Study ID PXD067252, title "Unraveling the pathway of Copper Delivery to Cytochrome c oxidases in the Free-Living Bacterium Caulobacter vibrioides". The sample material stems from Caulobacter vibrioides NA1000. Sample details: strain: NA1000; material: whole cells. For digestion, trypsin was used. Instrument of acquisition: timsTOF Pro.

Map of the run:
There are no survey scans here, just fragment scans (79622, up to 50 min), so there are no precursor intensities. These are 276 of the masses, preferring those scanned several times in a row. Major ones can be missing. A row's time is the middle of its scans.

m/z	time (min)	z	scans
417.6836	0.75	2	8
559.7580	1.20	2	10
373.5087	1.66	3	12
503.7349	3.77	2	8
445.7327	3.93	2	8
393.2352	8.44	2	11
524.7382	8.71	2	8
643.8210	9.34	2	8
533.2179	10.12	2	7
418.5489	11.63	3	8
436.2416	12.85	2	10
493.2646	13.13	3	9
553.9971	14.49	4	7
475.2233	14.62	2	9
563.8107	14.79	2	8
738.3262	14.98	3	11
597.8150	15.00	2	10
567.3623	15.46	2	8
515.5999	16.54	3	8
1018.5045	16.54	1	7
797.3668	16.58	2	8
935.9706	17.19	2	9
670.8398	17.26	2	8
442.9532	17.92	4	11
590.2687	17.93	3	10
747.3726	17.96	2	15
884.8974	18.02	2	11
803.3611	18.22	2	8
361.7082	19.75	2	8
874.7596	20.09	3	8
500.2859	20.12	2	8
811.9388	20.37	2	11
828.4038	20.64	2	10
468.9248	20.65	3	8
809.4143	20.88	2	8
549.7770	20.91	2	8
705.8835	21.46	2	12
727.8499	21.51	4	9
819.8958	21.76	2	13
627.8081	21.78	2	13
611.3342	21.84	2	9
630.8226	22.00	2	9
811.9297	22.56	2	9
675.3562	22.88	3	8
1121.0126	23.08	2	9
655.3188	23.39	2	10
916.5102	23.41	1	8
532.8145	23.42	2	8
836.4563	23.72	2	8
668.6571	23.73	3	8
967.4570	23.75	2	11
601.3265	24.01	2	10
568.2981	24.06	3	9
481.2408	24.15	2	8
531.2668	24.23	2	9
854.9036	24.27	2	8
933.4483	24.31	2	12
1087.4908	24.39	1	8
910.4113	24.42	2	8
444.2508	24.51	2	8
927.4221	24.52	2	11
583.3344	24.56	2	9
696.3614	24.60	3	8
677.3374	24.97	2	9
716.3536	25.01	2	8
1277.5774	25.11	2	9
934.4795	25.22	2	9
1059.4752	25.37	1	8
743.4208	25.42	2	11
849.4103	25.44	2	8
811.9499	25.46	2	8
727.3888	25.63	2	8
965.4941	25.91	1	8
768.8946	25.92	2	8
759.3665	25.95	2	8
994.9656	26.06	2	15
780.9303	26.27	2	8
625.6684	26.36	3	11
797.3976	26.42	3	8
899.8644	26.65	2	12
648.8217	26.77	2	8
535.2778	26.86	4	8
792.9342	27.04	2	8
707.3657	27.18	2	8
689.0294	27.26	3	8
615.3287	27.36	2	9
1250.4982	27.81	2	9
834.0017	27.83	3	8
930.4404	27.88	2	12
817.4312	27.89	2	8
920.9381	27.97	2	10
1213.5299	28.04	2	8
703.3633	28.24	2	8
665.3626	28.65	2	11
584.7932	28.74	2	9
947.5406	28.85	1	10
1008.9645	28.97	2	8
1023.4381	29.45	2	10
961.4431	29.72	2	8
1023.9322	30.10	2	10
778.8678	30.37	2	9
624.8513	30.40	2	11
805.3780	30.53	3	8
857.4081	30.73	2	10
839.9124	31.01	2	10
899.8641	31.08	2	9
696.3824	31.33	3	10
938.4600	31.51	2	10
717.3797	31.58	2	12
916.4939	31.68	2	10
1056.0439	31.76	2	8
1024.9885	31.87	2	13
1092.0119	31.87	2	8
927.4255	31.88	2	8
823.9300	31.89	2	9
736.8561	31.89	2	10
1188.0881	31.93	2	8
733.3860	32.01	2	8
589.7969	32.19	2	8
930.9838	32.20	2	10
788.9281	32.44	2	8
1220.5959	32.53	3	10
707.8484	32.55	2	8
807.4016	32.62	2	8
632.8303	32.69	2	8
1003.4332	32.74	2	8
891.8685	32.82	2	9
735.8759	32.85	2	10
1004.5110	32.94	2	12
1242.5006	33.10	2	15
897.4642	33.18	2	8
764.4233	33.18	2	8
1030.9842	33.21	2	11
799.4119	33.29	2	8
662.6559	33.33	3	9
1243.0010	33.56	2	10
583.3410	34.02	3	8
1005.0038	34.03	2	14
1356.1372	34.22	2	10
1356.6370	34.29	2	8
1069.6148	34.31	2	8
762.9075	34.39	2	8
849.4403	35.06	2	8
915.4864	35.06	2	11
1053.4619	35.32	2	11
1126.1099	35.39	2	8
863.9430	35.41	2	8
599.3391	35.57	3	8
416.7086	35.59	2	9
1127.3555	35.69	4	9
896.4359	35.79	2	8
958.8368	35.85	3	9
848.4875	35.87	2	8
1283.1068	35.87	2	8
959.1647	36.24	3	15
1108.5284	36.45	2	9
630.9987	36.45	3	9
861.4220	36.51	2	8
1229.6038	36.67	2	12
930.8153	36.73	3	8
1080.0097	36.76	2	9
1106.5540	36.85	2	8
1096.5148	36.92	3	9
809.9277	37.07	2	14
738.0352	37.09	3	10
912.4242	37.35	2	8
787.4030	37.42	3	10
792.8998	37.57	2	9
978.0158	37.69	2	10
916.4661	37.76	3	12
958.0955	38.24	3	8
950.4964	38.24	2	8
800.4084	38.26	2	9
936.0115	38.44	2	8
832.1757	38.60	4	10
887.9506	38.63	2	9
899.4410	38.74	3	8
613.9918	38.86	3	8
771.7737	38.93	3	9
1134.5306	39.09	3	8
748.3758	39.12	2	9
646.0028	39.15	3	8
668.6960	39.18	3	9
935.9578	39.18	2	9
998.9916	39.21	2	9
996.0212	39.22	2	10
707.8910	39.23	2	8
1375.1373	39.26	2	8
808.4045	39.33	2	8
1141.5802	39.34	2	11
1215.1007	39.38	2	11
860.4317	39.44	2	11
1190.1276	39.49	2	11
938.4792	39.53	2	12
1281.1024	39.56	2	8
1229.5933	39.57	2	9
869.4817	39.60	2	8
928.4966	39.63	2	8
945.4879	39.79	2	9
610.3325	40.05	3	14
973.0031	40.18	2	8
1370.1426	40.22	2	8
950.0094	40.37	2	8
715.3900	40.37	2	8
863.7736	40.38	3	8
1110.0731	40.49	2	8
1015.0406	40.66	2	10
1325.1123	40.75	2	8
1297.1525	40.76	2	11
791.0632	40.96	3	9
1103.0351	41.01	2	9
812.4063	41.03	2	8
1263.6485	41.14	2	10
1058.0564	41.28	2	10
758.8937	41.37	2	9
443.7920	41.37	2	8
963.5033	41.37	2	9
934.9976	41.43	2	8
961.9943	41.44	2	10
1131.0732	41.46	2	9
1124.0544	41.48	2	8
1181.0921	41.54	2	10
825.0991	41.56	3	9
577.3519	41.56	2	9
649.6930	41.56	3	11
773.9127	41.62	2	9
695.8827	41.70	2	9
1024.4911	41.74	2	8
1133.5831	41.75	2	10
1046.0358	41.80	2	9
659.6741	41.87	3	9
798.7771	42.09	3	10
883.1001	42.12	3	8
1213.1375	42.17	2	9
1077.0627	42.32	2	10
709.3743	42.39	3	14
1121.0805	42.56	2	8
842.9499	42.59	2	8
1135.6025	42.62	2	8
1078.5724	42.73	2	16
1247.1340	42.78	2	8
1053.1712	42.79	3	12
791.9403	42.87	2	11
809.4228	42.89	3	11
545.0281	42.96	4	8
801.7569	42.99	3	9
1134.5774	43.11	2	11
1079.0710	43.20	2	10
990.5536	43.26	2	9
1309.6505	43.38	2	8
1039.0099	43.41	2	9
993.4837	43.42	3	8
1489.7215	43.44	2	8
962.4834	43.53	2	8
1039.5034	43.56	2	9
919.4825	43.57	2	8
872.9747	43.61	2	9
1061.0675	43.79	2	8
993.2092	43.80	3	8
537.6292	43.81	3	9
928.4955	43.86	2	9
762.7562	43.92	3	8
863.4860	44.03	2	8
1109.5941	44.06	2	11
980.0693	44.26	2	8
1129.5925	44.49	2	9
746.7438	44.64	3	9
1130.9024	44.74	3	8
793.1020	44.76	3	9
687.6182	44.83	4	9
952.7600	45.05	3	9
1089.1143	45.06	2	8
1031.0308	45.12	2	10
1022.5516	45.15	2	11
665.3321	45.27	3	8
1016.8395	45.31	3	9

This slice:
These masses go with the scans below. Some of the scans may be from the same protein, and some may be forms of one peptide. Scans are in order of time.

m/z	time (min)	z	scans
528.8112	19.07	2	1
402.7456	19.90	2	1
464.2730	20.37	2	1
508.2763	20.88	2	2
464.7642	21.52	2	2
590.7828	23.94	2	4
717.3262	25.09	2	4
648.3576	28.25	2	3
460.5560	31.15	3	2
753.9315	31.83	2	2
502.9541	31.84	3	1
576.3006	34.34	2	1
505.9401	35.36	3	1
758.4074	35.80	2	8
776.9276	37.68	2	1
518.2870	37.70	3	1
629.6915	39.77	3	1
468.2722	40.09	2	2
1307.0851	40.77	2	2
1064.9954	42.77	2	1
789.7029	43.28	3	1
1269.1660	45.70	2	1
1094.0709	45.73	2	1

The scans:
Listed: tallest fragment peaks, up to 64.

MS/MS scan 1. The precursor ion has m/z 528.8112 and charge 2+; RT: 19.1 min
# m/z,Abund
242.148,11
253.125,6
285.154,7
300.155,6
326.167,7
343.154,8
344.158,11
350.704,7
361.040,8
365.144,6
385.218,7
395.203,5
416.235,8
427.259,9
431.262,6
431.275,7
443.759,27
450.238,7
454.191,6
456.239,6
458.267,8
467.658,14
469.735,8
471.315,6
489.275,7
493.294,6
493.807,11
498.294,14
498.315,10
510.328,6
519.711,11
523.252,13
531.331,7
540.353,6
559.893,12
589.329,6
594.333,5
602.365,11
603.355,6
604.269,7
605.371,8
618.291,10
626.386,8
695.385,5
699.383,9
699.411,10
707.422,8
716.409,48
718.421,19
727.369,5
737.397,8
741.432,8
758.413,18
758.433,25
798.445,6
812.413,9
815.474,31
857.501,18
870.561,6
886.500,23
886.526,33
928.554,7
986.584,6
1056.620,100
Hits:
  AVAVNIRGEK (0.99)
Fragment annotation:
precursor+	1056.620
y6+	716.409
y7+	815.474
y8++	443.759
y8+	886.500
y5+	602.365
b3+	242.148
y6-NH3+	699.383
b7-NH3+	707.422
AVN internal	285.154
y4+	489.275
y9++	493.294
y7-NH3+	798.445

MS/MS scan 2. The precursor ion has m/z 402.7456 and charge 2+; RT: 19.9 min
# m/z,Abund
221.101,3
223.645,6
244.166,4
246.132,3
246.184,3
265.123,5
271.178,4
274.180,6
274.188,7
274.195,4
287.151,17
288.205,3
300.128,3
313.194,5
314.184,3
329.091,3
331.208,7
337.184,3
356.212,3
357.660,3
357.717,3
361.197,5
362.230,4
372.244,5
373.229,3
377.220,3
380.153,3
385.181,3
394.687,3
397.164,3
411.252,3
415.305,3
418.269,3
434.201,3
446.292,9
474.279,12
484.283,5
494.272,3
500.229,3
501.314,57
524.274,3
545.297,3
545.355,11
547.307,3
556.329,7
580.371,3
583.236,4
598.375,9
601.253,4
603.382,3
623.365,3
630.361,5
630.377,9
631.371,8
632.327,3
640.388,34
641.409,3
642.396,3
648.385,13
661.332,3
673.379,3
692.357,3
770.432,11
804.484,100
Hits:
  FRGIVGR (0.95)
Fragment annotation:
precursor+	804.484
y5+	501.314
y6-NH3+	640.388
b2-NH3+	287.151
b4+	474.279
b6+	630.377
b5-NH3+	556.329
y3+	331.208
b3+	361.197
y5-NH3+	484.283
y3-NH3+	314.184

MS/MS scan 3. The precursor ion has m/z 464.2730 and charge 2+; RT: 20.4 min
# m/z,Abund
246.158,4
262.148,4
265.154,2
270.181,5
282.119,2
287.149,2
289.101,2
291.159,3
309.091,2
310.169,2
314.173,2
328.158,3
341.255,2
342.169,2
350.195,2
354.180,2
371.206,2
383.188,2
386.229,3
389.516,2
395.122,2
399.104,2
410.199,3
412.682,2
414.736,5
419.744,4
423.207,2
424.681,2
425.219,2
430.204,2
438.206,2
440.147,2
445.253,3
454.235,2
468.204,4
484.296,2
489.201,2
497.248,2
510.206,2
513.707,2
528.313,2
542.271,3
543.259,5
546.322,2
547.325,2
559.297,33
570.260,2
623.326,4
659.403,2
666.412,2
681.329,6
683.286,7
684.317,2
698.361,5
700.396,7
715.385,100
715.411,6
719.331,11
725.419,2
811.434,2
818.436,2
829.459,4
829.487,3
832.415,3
Hits:
  VIGVNGAAAR (0.99)
Fragment annotation:
y8+	715.385
y6+	559.297
y8-NH3+	698.361
b3+	270.181
y9++	414.736
y2+	246.158
y6-NH3+	542.271
y5+	445.253
y4-NH3+	371.206

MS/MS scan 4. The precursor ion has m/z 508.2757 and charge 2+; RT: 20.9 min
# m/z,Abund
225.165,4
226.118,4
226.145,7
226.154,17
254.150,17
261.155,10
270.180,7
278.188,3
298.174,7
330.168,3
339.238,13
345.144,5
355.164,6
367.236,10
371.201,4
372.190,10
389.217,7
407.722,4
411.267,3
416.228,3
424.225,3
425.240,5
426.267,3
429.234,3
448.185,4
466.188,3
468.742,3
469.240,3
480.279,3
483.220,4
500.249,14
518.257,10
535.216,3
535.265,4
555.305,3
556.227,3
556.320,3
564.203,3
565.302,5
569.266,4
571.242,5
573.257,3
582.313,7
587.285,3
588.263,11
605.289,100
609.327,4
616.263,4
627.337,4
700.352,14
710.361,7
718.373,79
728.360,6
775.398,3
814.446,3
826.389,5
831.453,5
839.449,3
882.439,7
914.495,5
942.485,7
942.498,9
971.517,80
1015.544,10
Hits:
  TT[-18.0106]LLSEQNK (0.75)
  T[-18.0106]TLLSEQNK (0.15)
The peaks do not settle the modification site.
Fragment annotation, assuming the first:
y5+	605.289
y6+	718.373
y6-H2O+	700.352
y4-H2O+	500.249
y5-NH3+	588.263
y2+	261.155
precursor+	1015.544
y4+	518.257
y3-NH3+	372.190
y3+	389.217
a3+	270.180
b3+	298.174
y7+	831.453
SEQ internal	345.144
y8+	914.495
b6-H2O+	609.327
b6+	627.337
y7-NH3++	407.722
y5-H2O+	587.285
LSE internal	330.168
y7++	416.228
y7-NH3+	814.446
b4+	411.267
b5-H2O+	480.279

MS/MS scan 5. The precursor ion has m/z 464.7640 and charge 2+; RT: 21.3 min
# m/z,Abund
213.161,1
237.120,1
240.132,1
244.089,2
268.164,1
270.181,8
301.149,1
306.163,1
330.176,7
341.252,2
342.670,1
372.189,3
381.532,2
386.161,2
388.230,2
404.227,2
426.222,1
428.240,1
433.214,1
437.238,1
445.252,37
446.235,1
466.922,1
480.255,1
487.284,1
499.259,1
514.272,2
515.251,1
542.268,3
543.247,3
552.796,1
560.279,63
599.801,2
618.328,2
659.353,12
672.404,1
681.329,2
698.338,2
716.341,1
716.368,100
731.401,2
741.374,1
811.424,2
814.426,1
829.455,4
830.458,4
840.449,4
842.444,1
Against scan 3, this peptide measures about 0.98 Da heavier. Recurring here: that scan's b3+ and y5+. Shifted by that mass: that scan's y6+ to 560.279, y8+ to 716.368.
Hits:
  VIGVN[+0.9840]GAAAR (0.98)
Fragment annotation:
y8+	716.368
y6+	560.279
y5+	445.252
y7+	659.353
b3+	270.181
y7++	330.176
y9+ isotope	830.458
y9+	829.455
y6-NH3+	543.247
y4+	388.230
b2+	213.161

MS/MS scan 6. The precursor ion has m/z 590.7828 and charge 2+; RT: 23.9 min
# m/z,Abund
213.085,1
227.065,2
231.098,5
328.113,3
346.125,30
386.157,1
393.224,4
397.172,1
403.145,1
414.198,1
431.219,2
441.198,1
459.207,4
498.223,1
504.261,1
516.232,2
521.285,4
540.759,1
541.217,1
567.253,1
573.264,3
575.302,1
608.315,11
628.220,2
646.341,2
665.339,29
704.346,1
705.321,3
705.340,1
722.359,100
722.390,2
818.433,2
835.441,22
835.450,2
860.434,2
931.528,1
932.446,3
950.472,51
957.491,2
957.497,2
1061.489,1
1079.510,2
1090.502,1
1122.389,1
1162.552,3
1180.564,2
Hits:
  TEDLGGSQFAR (0.99)
Fragment annotation:
y7+	722.359
y9+	950.472
b3+	346.125
y6+	665.339
y8+	835.441
y5+	608.315
b2+	231.098
y3+	393.224
b4+	459.207
y4+	521.285
b3-H2O+	328.113
b5+	516.232
precursor+	1180.564
y10+	1079.510
y10-H2O+	1061.489
b4-H2O+	441.198
y7-H2O+	704.346
y7-NH3+	705.340
b5-H2O+	498.223
y4-NH3+	504.261
b2-H2O+	213.085

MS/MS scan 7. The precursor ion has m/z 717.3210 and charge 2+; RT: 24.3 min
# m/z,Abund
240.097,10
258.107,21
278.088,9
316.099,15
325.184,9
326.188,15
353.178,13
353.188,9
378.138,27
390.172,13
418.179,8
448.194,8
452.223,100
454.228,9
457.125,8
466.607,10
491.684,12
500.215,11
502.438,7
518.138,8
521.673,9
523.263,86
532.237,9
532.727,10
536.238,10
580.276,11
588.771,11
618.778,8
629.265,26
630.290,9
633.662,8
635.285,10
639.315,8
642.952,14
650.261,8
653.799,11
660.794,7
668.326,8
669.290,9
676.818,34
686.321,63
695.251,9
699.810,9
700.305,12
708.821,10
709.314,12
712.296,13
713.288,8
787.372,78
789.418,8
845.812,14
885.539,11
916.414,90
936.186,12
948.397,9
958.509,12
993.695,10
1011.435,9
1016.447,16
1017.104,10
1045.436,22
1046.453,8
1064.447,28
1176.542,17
Hits:
  EQIM[+15.9949]ETYAGYGR (0.99)
Fragment annotation:
y4+	452.223
y8+	916.414
y5+	523.263
y7+	787.372
y6+	686.321
b5-H2O+	629.265
y9-H2O+	1045.436
b2+	258.107
y10+	1176.542
b3-H2O+	353.178
b4-H2O+	500.215
y10++	588.771
b2-H2O+	240.097
precursor-NH3++	708.821
y9++	532.237
b4-CH4SO+	454.228
y6-NH3+	669.290

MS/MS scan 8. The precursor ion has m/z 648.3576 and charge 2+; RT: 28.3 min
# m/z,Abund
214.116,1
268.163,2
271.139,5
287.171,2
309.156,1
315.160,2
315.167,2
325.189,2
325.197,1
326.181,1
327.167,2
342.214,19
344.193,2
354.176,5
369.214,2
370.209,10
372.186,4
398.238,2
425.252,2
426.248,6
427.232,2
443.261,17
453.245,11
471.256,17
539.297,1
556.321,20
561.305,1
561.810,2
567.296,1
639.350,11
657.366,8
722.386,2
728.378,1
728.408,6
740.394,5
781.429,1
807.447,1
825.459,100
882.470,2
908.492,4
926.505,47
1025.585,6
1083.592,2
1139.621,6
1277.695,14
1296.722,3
Hits:
  GVGGVTPATPNIGR (0.99)
Fragment annotation:
y8+	825.459
y9+	926.505
y5+	556.321
a5+	342.214
b6+	471.256
a6+	443.261
b8+	639.350
b6-H2O+	453.245
b5+	370.209
y6+	657.366
y10+	1025.585
y12+	1139.621
y7+	728.408
b4+	271.139
b9+	740.394
y9-H2O+	908.492
GGVT internal	315.167
b9-H2O+	722.386
PNI internal	325.189
VTPA internal	369.214
y8-H2O+	807.447
y5-NH3+	539.297
y12-H2O++	561.305
b3+	214.116

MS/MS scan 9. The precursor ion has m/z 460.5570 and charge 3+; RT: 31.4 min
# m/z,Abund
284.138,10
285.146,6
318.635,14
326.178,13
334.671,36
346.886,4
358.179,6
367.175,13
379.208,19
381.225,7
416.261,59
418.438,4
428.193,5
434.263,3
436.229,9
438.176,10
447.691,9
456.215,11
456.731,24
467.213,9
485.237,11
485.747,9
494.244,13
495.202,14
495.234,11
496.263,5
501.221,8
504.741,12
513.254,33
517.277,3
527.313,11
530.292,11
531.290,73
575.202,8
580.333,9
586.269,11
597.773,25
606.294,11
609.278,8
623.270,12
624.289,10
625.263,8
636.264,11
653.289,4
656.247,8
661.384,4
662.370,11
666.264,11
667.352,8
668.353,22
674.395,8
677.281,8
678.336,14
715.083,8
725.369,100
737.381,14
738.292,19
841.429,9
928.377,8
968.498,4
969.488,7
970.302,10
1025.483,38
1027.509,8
Hits:
  APWGGWGHDGAIR (0.99)
Fragment annotation:
y7+	725.369
y5+	531.290
y4+	416.261
y10+	1025.483
y6++	334.671
y10++	513.254
y11-NH3++	597.773
y6+	668.353
y10-NH3++	504.741
y11++	606.294
PW internal	284.138

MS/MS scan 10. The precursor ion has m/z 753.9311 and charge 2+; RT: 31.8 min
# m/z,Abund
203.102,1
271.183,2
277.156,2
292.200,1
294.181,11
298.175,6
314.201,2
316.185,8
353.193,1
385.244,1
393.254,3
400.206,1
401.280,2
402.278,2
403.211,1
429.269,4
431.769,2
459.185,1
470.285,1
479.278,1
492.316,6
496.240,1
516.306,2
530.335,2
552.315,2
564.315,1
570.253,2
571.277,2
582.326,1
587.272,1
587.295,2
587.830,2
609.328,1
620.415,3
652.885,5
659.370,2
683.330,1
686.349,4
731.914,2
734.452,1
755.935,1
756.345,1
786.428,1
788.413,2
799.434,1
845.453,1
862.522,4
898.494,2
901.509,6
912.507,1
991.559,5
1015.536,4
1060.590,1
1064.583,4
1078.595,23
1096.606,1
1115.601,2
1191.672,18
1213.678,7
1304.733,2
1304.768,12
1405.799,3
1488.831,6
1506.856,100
Hits:
  TTLLSEQNKVVFK (0.99)
Fragment annotation:
precursor+	1506.856
y9+	1078.595
y10+	1191.672
y11+	1304.768
y2+	294.181
b3+	316.185
b11+	1213.678
y4+	492.316
b3-H2O+	298.175
y8+	991.559
y11++	652.885
b4+	429.269
y7+	862.522
b9+	1015.536
y3+	393.254
y12+	1405.799
y5+	620.415
b5+	516.306
y2-NH3+	277.156
y10-NH3++	587.830
y7++	431.769
SEQN internal	459.185
y6+	734.452
y9-H2O+	1060.590
b2+	203.102
b10-H2O+	1096.606

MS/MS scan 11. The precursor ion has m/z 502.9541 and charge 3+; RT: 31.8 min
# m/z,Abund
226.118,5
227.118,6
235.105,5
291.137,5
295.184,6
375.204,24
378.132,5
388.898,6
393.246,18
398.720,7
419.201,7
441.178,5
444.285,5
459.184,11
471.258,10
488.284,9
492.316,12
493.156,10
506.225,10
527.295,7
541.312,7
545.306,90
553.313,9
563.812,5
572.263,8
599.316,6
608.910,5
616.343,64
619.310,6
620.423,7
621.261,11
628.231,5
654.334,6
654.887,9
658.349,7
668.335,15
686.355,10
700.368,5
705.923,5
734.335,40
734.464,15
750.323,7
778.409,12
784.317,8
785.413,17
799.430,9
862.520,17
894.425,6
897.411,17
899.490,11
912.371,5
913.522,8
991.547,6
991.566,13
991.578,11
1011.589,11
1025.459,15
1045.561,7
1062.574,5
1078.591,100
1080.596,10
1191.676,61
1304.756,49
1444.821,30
Same neutral mass as scan 10, in a different charge state and at about the same time. The peaks in common include scan 10's y4+, y5+, y6+, y7+, y8+, y9+, y10+ and y11+.
Hits:
  TTLLSEQNKVVFK (0.99)
Fragment annotation:
y9+	1078.591
y10+	1191.676
y11+	1304.756
y3+	393.246
y7+	862.520
y6+	734.464
y8+	991.566
y4+	492.316
SEQN internal	459.184
y5+	620.423

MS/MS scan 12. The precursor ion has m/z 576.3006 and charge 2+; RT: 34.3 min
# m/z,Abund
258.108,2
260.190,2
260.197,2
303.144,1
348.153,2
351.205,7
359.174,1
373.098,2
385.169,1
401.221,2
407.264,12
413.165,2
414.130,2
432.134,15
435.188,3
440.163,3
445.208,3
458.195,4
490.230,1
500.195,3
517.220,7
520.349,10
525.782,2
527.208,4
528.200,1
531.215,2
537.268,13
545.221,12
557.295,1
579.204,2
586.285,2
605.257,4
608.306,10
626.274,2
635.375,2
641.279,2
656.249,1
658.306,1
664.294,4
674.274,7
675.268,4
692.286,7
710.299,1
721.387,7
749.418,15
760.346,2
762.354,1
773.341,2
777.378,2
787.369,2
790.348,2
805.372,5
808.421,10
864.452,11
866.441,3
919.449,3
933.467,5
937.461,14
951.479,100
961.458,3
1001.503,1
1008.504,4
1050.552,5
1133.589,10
Hits:
  TVSDNDLFLK (0.99)
Fragment annotation:
y8+	951.479
y6+	749.418
SDND internal	432.134
y3+	407.264
y7+	864.452
y4+	520.349
b5+	517.220
y8-H2O+	933.467
y9+	1050.552
b5-NH3+	500.195
y9++	525.782
y5+	635.375
y2+	260.197
b4-H2O+	385.169
NDLF internal	490.230

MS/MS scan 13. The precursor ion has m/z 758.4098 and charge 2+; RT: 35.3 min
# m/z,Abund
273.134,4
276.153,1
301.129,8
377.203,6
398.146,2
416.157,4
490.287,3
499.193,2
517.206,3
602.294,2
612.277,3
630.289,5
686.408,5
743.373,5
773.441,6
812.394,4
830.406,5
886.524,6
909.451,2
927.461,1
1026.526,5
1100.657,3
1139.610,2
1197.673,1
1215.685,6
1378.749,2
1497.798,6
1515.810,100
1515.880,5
Hits:
  HYDTILSPVITEK (0.99)
Fragment annotation:
precursor+	1515.810
b2+	301.129
y7+	773.441
y3+	377.203
y8+	886.524
y11+	1215.685
y6+	686.408
b5+	630.289
b7+	830.406
b6+	743.373
b9+	1026.526
a2+	273.134
b7-H2O+	812.394
b3+	416.157
b4+	517.206
y4+	490.287
y10+	1100.657
b5-H2O+	612.277
b10+	1139.610
b3-H2O+	398.146
y12+	1378.749
b4-H2O+	499.193
a5+	602.294
b8-H2O+	909.451
b8+	927.461
y11-H2O+	1197.673
y2+	276.153

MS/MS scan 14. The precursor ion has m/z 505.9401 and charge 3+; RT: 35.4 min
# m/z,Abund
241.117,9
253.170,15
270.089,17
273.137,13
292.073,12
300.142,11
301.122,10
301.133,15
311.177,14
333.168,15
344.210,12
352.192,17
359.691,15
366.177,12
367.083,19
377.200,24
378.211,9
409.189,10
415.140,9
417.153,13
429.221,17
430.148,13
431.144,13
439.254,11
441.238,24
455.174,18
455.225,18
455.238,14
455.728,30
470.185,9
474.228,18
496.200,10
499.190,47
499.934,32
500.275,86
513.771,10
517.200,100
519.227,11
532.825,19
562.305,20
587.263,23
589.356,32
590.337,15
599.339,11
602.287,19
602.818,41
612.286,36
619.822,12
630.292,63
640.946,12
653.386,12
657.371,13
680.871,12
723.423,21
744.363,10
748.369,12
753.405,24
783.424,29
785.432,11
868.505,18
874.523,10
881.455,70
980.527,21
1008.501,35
The same neutral mass as scan 13, at another charge and at about the same time. Recurring here: that scan's b2+, b4+, b5+ and y3+.
Hits:
  HYDTILSPVITEK (0.99)
Fragment annotation:
b4+	517.200
b5+	630.292
b4-H2O+	499.190
b5-H2O+	612.286
b9-H2O+	1008.501
precursor-H2O+++	499.934
y5+	589.356
y3+	377.200
y8-H2O+	868.505
b8-H2O++	455.225
b2+	301.133
a2+	273.137
y12-H2O++	680.871
y11-H2O++	599.339
b9++	513.771

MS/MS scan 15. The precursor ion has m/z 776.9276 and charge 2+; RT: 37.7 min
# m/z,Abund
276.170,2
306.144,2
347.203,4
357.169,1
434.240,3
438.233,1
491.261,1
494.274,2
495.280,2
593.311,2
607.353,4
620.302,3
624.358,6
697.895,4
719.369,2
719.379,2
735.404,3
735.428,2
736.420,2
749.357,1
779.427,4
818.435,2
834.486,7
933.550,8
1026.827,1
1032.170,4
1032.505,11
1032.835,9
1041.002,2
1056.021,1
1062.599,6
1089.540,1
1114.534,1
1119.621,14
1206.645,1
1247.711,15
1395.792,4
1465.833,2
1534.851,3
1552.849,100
Hits:
  SAFKGEVVQLFATR (0.99)
Fragment annotation:
precursor+	1552.849
y11+	1247.711
y10+	1119.621
y8+	933.550
y7+	834.486
y11++	624.358
y9+	1062.599
y3+	347.203
y5+	607.353
y12++	697.895
y6+	735.404
b6+	620.302
b4+	434.240
y13+	1465.833
b8+	818.435
y2+	276.170
b7+	719.369
y4+	494.274
b3+	306.144
b5+	491.261
b11+	1206.645

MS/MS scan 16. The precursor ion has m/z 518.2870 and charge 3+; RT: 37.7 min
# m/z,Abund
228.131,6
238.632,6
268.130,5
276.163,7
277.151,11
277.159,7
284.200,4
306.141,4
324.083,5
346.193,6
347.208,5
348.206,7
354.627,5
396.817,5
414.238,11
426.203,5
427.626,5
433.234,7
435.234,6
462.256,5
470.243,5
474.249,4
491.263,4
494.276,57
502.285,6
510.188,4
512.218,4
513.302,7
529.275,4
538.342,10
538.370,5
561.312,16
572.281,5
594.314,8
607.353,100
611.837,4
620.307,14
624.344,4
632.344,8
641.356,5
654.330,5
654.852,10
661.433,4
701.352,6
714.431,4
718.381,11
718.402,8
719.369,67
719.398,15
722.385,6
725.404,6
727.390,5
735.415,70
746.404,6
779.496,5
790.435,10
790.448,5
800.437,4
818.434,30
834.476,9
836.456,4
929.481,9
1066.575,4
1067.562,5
The same neutral mass as scan 15, at another charge and at about the same time. Recurring here: scan 15's b7+, b8+, y2+, y3+, y4+, y5+, y6+ and y7+.
Hits:
  SAFKGEVVQLFATR (0.99)
Fragment annotation:
y5+	607.353
y6+	735.415
b7+	719.369
y4+	494.276
b8+	818.434
b6+	620.307
y6-NH3+	718.381
y7+	834.476
b9-NH3+	929.481
y2+	276.163
y4-H2O++	238.632
b7-H2O+	701.352
y3+	347.208
a8+	790.448
b5+	491.263
b3+	306.141
b8-H2O+	800.437

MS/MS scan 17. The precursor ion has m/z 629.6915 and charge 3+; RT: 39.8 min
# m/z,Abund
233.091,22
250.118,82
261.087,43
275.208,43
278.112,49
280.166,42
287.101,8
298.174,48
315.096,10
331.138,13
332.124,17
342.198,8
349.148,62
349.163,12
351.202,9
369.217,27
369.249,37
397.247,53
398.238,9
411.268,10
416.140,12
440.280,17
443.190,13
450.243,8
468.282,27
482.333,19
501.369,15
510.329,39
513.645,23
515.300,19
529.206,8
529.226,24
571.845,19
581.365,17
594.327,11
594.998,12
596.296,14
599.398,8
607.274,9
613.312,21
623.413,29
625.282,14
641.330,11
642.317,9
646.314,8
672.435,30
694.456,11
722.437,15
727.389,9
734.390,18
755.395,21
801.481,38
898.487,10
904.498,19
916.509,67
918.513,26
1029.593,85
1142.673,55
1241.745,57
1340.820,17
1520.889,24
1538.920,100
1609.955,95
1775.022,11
Hits:
  NYAPTVVLLDEGNLIKK (0.99)
Fragment annotation:
y14+	1538.920
y15+	1609.955
y9+	1029.593
a2+	250.118
y8+	916.509
b3+	349.148
y11+	1241.745
y10+	1142.673
PTVV internal	397.247
b2+	278.112
PTV internal	298.174
b2-NH3+	261.087
y2+	275.208
PTV-H2O internal	280.166
PTVVL internal	510.329
y7+	801.481
y6+	672.435
PTVVLL internal	623.413
y14-H2O+	1520.889
y14+++	513.645
y9++	515.300
y10++	571.845
b3-NH3+	332.124
y12+	1340.820
y4+	501.369
b3-H2O+	331.138
DEGN internal	416.140
y8-H2O+	898.487
b7-H2O+	727.389
GNLI internal	398.238
y8-NH3++	450.243
b6+	646.314

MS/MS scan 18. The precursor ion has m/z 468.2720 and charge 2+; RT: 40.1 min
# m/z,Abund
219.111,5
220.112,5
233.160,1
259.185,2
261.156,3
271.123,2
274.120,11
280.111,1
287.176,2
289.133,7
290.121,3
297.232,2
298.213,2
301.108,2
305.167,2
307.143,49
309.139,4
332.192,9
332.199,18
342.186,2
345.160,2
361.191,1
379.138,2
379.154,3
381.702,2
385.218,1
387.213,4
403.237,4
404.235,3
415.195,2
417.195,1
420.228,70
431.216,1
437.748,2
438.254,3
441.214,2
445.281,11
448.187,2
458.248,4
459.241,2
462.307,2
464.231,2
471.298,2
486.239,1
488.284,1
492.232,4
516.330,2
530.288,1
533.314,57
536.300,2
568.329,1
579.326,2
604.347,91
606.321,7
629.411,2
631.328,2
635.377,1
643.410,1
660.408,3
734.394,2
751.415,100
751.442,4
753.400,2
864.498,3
Hits:
  ALFAILC[+57.0215]K (0.50)
  ALFAIIC[+57.0215]K (0.50)
Mass alone cannot separate the I and L versions.
Fragment annotation, assuming the first:
y6+	751.415
y5+	604.347
y3+	420.228
y4+	533.314
y2+	307.143
b3+	332.199
LC[+57.0215] internal	274.120
LFAI internal	445.281
y2-H2O+	289.133
FA internal	219.111
b4+	403.237
y2-NH3+	290.121
y7+	864.498
AIL internal	298.213
y6-NH3+	734.394
b6+	629.411
b4-H2O+	385.218

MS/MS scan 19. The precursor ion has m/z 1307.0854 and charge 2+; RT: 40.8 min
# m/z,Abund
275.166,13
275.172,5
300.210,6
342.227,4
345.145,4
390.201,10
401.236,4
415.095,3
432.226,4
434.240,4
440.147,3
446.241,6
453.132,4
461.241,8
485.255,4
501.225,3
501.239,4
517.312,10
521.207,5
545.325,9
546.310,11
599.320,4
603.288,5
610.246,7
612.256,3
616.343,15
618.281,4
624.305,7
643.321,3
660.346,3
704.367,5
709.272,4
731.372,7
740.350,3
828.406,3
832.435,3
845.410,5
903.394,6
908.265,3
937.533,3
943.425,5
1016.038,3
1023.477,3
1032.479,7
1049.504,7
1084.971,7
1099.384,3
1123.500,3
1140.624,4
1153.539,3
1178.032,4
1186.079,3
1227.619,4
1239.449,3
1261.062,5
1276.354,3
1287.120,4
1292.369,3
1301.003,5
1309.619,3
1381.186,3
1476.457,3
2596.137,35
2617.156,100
Hits:
  IGFQVADNGFSQYDEGFNYADAGK (0.90)
Fragment annotation:
b6+	616.343
y4+	390.201
y5+	461.241
b10+	1049.504
y6+	624.305
b7+	731.372
b10-NH3+	1032.479
b4+	446.241
y3+	275.172
b8+	845.410
b6-NH3+	599.320

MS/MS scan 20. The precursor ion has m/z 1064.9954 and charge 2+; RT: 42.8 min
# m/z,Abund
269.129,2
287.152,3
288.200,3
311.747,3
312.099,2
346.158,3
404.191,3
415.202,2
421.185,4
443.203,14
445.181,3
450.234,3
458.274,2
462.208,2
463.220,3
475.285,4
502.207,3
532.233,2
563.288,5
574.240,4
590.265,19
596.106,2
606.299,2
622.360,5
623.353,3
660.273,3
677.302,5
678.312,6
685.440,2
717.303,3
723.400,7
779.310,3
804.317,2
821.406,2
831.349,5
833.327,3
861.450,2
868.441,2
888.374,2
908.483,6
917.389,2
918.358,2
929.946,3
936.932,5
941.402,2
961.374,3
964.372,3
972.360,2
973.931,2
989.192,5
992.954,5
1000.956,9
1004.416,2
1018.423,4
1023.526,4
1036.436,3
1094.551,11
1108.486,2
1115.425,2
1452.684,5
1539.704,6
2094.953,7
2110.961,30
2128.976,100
Hits:
  GAQWFSN[+0.9840]GWADNATFTNIK (0.95)
Fragment annotation:
precursor+	2128.976
b5+	590.265
b4+	443.203
y10+	1094.551
y17++	1000.956
y6+	723.400
y14+	1539.704
y8+	908.483
y5+	622.360
b8-H2O+	831.349
b6+	677.302
y16++	936.932
y13+	1452.684
y4+	475.285
WFS internal	421.185
y9+	1023.526
b9-NH3+	1018.423
b6-NH3+	660.273

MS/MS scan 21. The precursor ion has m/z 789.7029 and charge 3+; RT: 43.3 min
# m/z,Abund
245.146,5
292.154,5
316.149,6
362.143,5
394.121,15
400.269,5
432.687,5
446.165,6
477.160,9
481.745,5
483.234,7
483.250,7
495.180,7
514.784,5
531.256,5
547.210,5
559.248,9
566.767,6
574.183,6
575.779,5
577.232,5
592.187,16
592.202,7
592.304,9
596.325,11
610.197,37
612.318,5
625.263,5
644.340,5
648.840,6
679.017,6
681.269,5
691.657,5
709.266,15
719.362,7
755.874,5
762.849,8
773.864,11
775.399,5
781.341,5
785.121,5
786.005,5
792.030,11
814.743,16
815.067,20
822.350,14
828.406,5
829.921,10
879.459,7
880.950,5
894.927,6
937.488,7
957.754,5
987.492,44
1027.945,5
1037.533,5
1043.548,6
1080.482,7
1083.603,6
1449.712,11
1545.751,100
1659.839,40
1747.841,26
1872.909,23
Hits:
  DDYTDVLPSM[+15.9949]NLIYDLGGGHR (0.90)
Fragment annotation:
y14+	1545.751
y9+	987.492
b5+	610.197
y17+	1872.909
b5-H2O+	592.187
b6+	709.266
b3+	394.121
b7+	822.350
y6+	596.325
y15++	829.921
b4-H2O+	477.160
y16++	879.459
y5+	483.250
b4+	495.180
TDV internal	316.149
a6+	681.269

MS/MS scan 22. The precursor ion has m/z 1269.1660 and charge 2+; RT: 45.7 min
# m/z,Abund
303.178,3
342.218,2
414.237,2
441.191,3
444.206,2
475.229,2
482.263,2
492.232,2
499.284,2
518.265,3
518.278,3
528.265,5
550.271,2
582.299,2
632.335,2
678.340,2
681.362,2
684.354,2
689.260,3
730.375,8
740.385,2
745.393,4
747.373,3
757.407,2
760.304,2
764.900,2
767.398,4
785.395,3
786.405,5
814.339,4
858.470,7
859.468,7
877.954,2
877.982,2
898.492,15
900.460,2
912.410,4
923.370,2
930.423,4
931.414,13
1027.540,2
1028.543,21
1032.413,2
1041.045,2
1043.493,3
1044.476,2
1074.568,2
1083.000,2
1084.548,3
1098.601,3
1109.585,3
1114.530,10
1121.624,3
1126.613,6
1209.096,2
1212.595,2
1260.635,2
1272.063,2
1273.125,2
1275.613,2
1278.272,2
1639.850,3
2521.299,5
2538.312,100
Hits:
  DLLDASGILPNEQVDVLNITNGAR (0.90)
Fragment annotation:
b9+	898.492
y8+ isotope	859.468
y8+	858.470
b5+	528.265
b8-H2O+	767.398
y7+	745.393
b8+	785.395
b11+	1109.585
y5+	518.265
y3+	303.178
y15+	1639.850
precursor-NH3++	1260.635
y20++	1041.045
a8+	757.407

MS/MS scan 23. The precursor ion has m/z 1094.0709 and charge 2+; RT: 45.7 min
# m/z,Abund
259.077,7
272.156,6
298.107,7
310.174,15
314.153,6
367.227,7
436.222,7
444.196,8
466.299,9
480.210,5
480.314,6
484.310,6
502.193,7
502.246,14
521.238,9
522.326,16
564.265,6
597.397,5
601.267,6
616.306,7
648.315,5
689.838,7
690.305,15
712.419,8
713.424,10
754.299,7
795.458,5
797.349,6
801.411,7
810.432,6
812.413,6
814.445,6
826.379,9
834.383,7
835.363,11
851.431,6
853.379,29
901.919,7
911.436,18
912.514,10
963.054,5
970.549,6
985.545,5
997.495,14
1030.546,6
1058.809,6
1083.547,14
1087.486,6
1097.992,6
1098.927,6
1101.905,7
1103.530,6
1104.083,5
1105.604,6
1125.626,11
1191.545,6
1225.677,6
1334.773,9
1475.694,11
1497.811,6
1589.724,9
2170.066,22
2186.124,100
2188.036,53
Hits:
  AVEFDQYPSELLSSVVIYK (0.90)
Fragment annotation:
y4+	522.326
y2+	310.174
b6+	690.305
b7-H2O+	835.363
a3+	272.156
y13+	1497.811
y7+	795.458

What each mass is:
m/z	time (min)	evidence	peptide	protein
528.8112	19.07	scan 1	AVAVNIRGEK	TonB-dependent receptor (A0A0H3CAE7)
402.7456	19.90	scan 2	FRGIVGR	rplW
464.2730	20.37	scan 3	VIGVNGAAAR	panD
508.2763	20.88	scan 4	TT[-18.0106]LLSEQNK (site uncertain)	rplW
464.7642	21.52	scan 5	VIGVN[+0.9840]GAAAR	panD
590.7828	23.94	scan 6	TEDLGGSQFAR	TonB-dependent receptor (A0A0H3CAE7)
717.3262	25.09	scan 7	EQIM[+15.9949]ETYAGYGR	TonB-dependent receptor (A0A0H3CAE7)
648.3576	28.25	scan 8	GVGGVTPATPNIGR	TonB-dependent receptor (A0A0H3CAE7)
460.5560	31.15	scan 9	APWGGWGHDGAIR	TonB-dependent receptor (A0A0H3CAE7)
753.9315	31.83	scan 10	TTLLSEQNKVVFK	rplW
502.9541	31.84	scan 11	TTLLSEQNKVVFK	rplW
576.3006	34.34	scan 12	TVSDNDLFLK	TonB-dependent receptor (A0A0H3CAE7)
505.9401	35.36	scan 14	HYDTILSPVITEK	rplW
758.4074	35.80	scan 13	HYDTILSPVITEK	rplW
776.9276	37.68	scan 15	SAFKGEVVQLFATR	TonB-dependent receptor (A0A0H3CAE7)
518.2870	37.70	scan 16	SAFKGEVVQLFATR	TonB-dependent receptor (A0A0H3CAE7)
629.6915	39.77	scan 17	NYAPTVVLLDEGNLIKK	panD
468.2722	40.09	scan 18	ALFAILC[+57.0215]K (I or L uncertain)	YciI-like protein (A0A0H3C3P4)
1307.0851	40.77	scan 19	IGFQVADNGFSQYDEGFNYADAGK	TonB-dependent receptor (A0A0H3CAE7)
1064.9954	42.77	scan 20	GAQWFSN[+0.9840]GWADNATFTNIK	TonB-dependent receptor (A0A0H3CAE7)
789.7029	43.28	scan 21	DDYTDVLPSM[+15.9949]NLIYDLGGGHR	TonB-dependent receptor (A0A0H3CAE7)
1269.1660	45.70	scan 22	DLLDASGILPNEQVDVLNITNGAR	panD
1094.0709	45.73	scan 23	AVEFDQYPSELLSSVVIYK	TonB-dependent receptor (A0A0H3CAE7)

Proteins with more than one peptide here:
- Scans 1, 6, 7, 8, 9, 12, 15, 16, 19, 20, 21 and 23: 11 peptides of TonB-dependent receptor (CCNA_01830, A0A0H3CAE7). These scans cover residues 142-160, 189-198, 317-346, 398-423, 428-451, 458-470, 510-519, 632-652 and 861-874 of its 953 residues.
- Scans 2, 4, 10, 11, 13 and 14: 4 peptides of Large ribosomal subunit protein uL23 (rplW, B8H4D6). These scans cover residues 7-32 and 69-75 of its 98 residues.
- Scans 3, 5, 17 and 22: 3 peptides of Aspartate 1-decarboxylase (panD, B8GYS2). These scans cover residues 31-54, 68-77 and 100-116 of its 118 residues.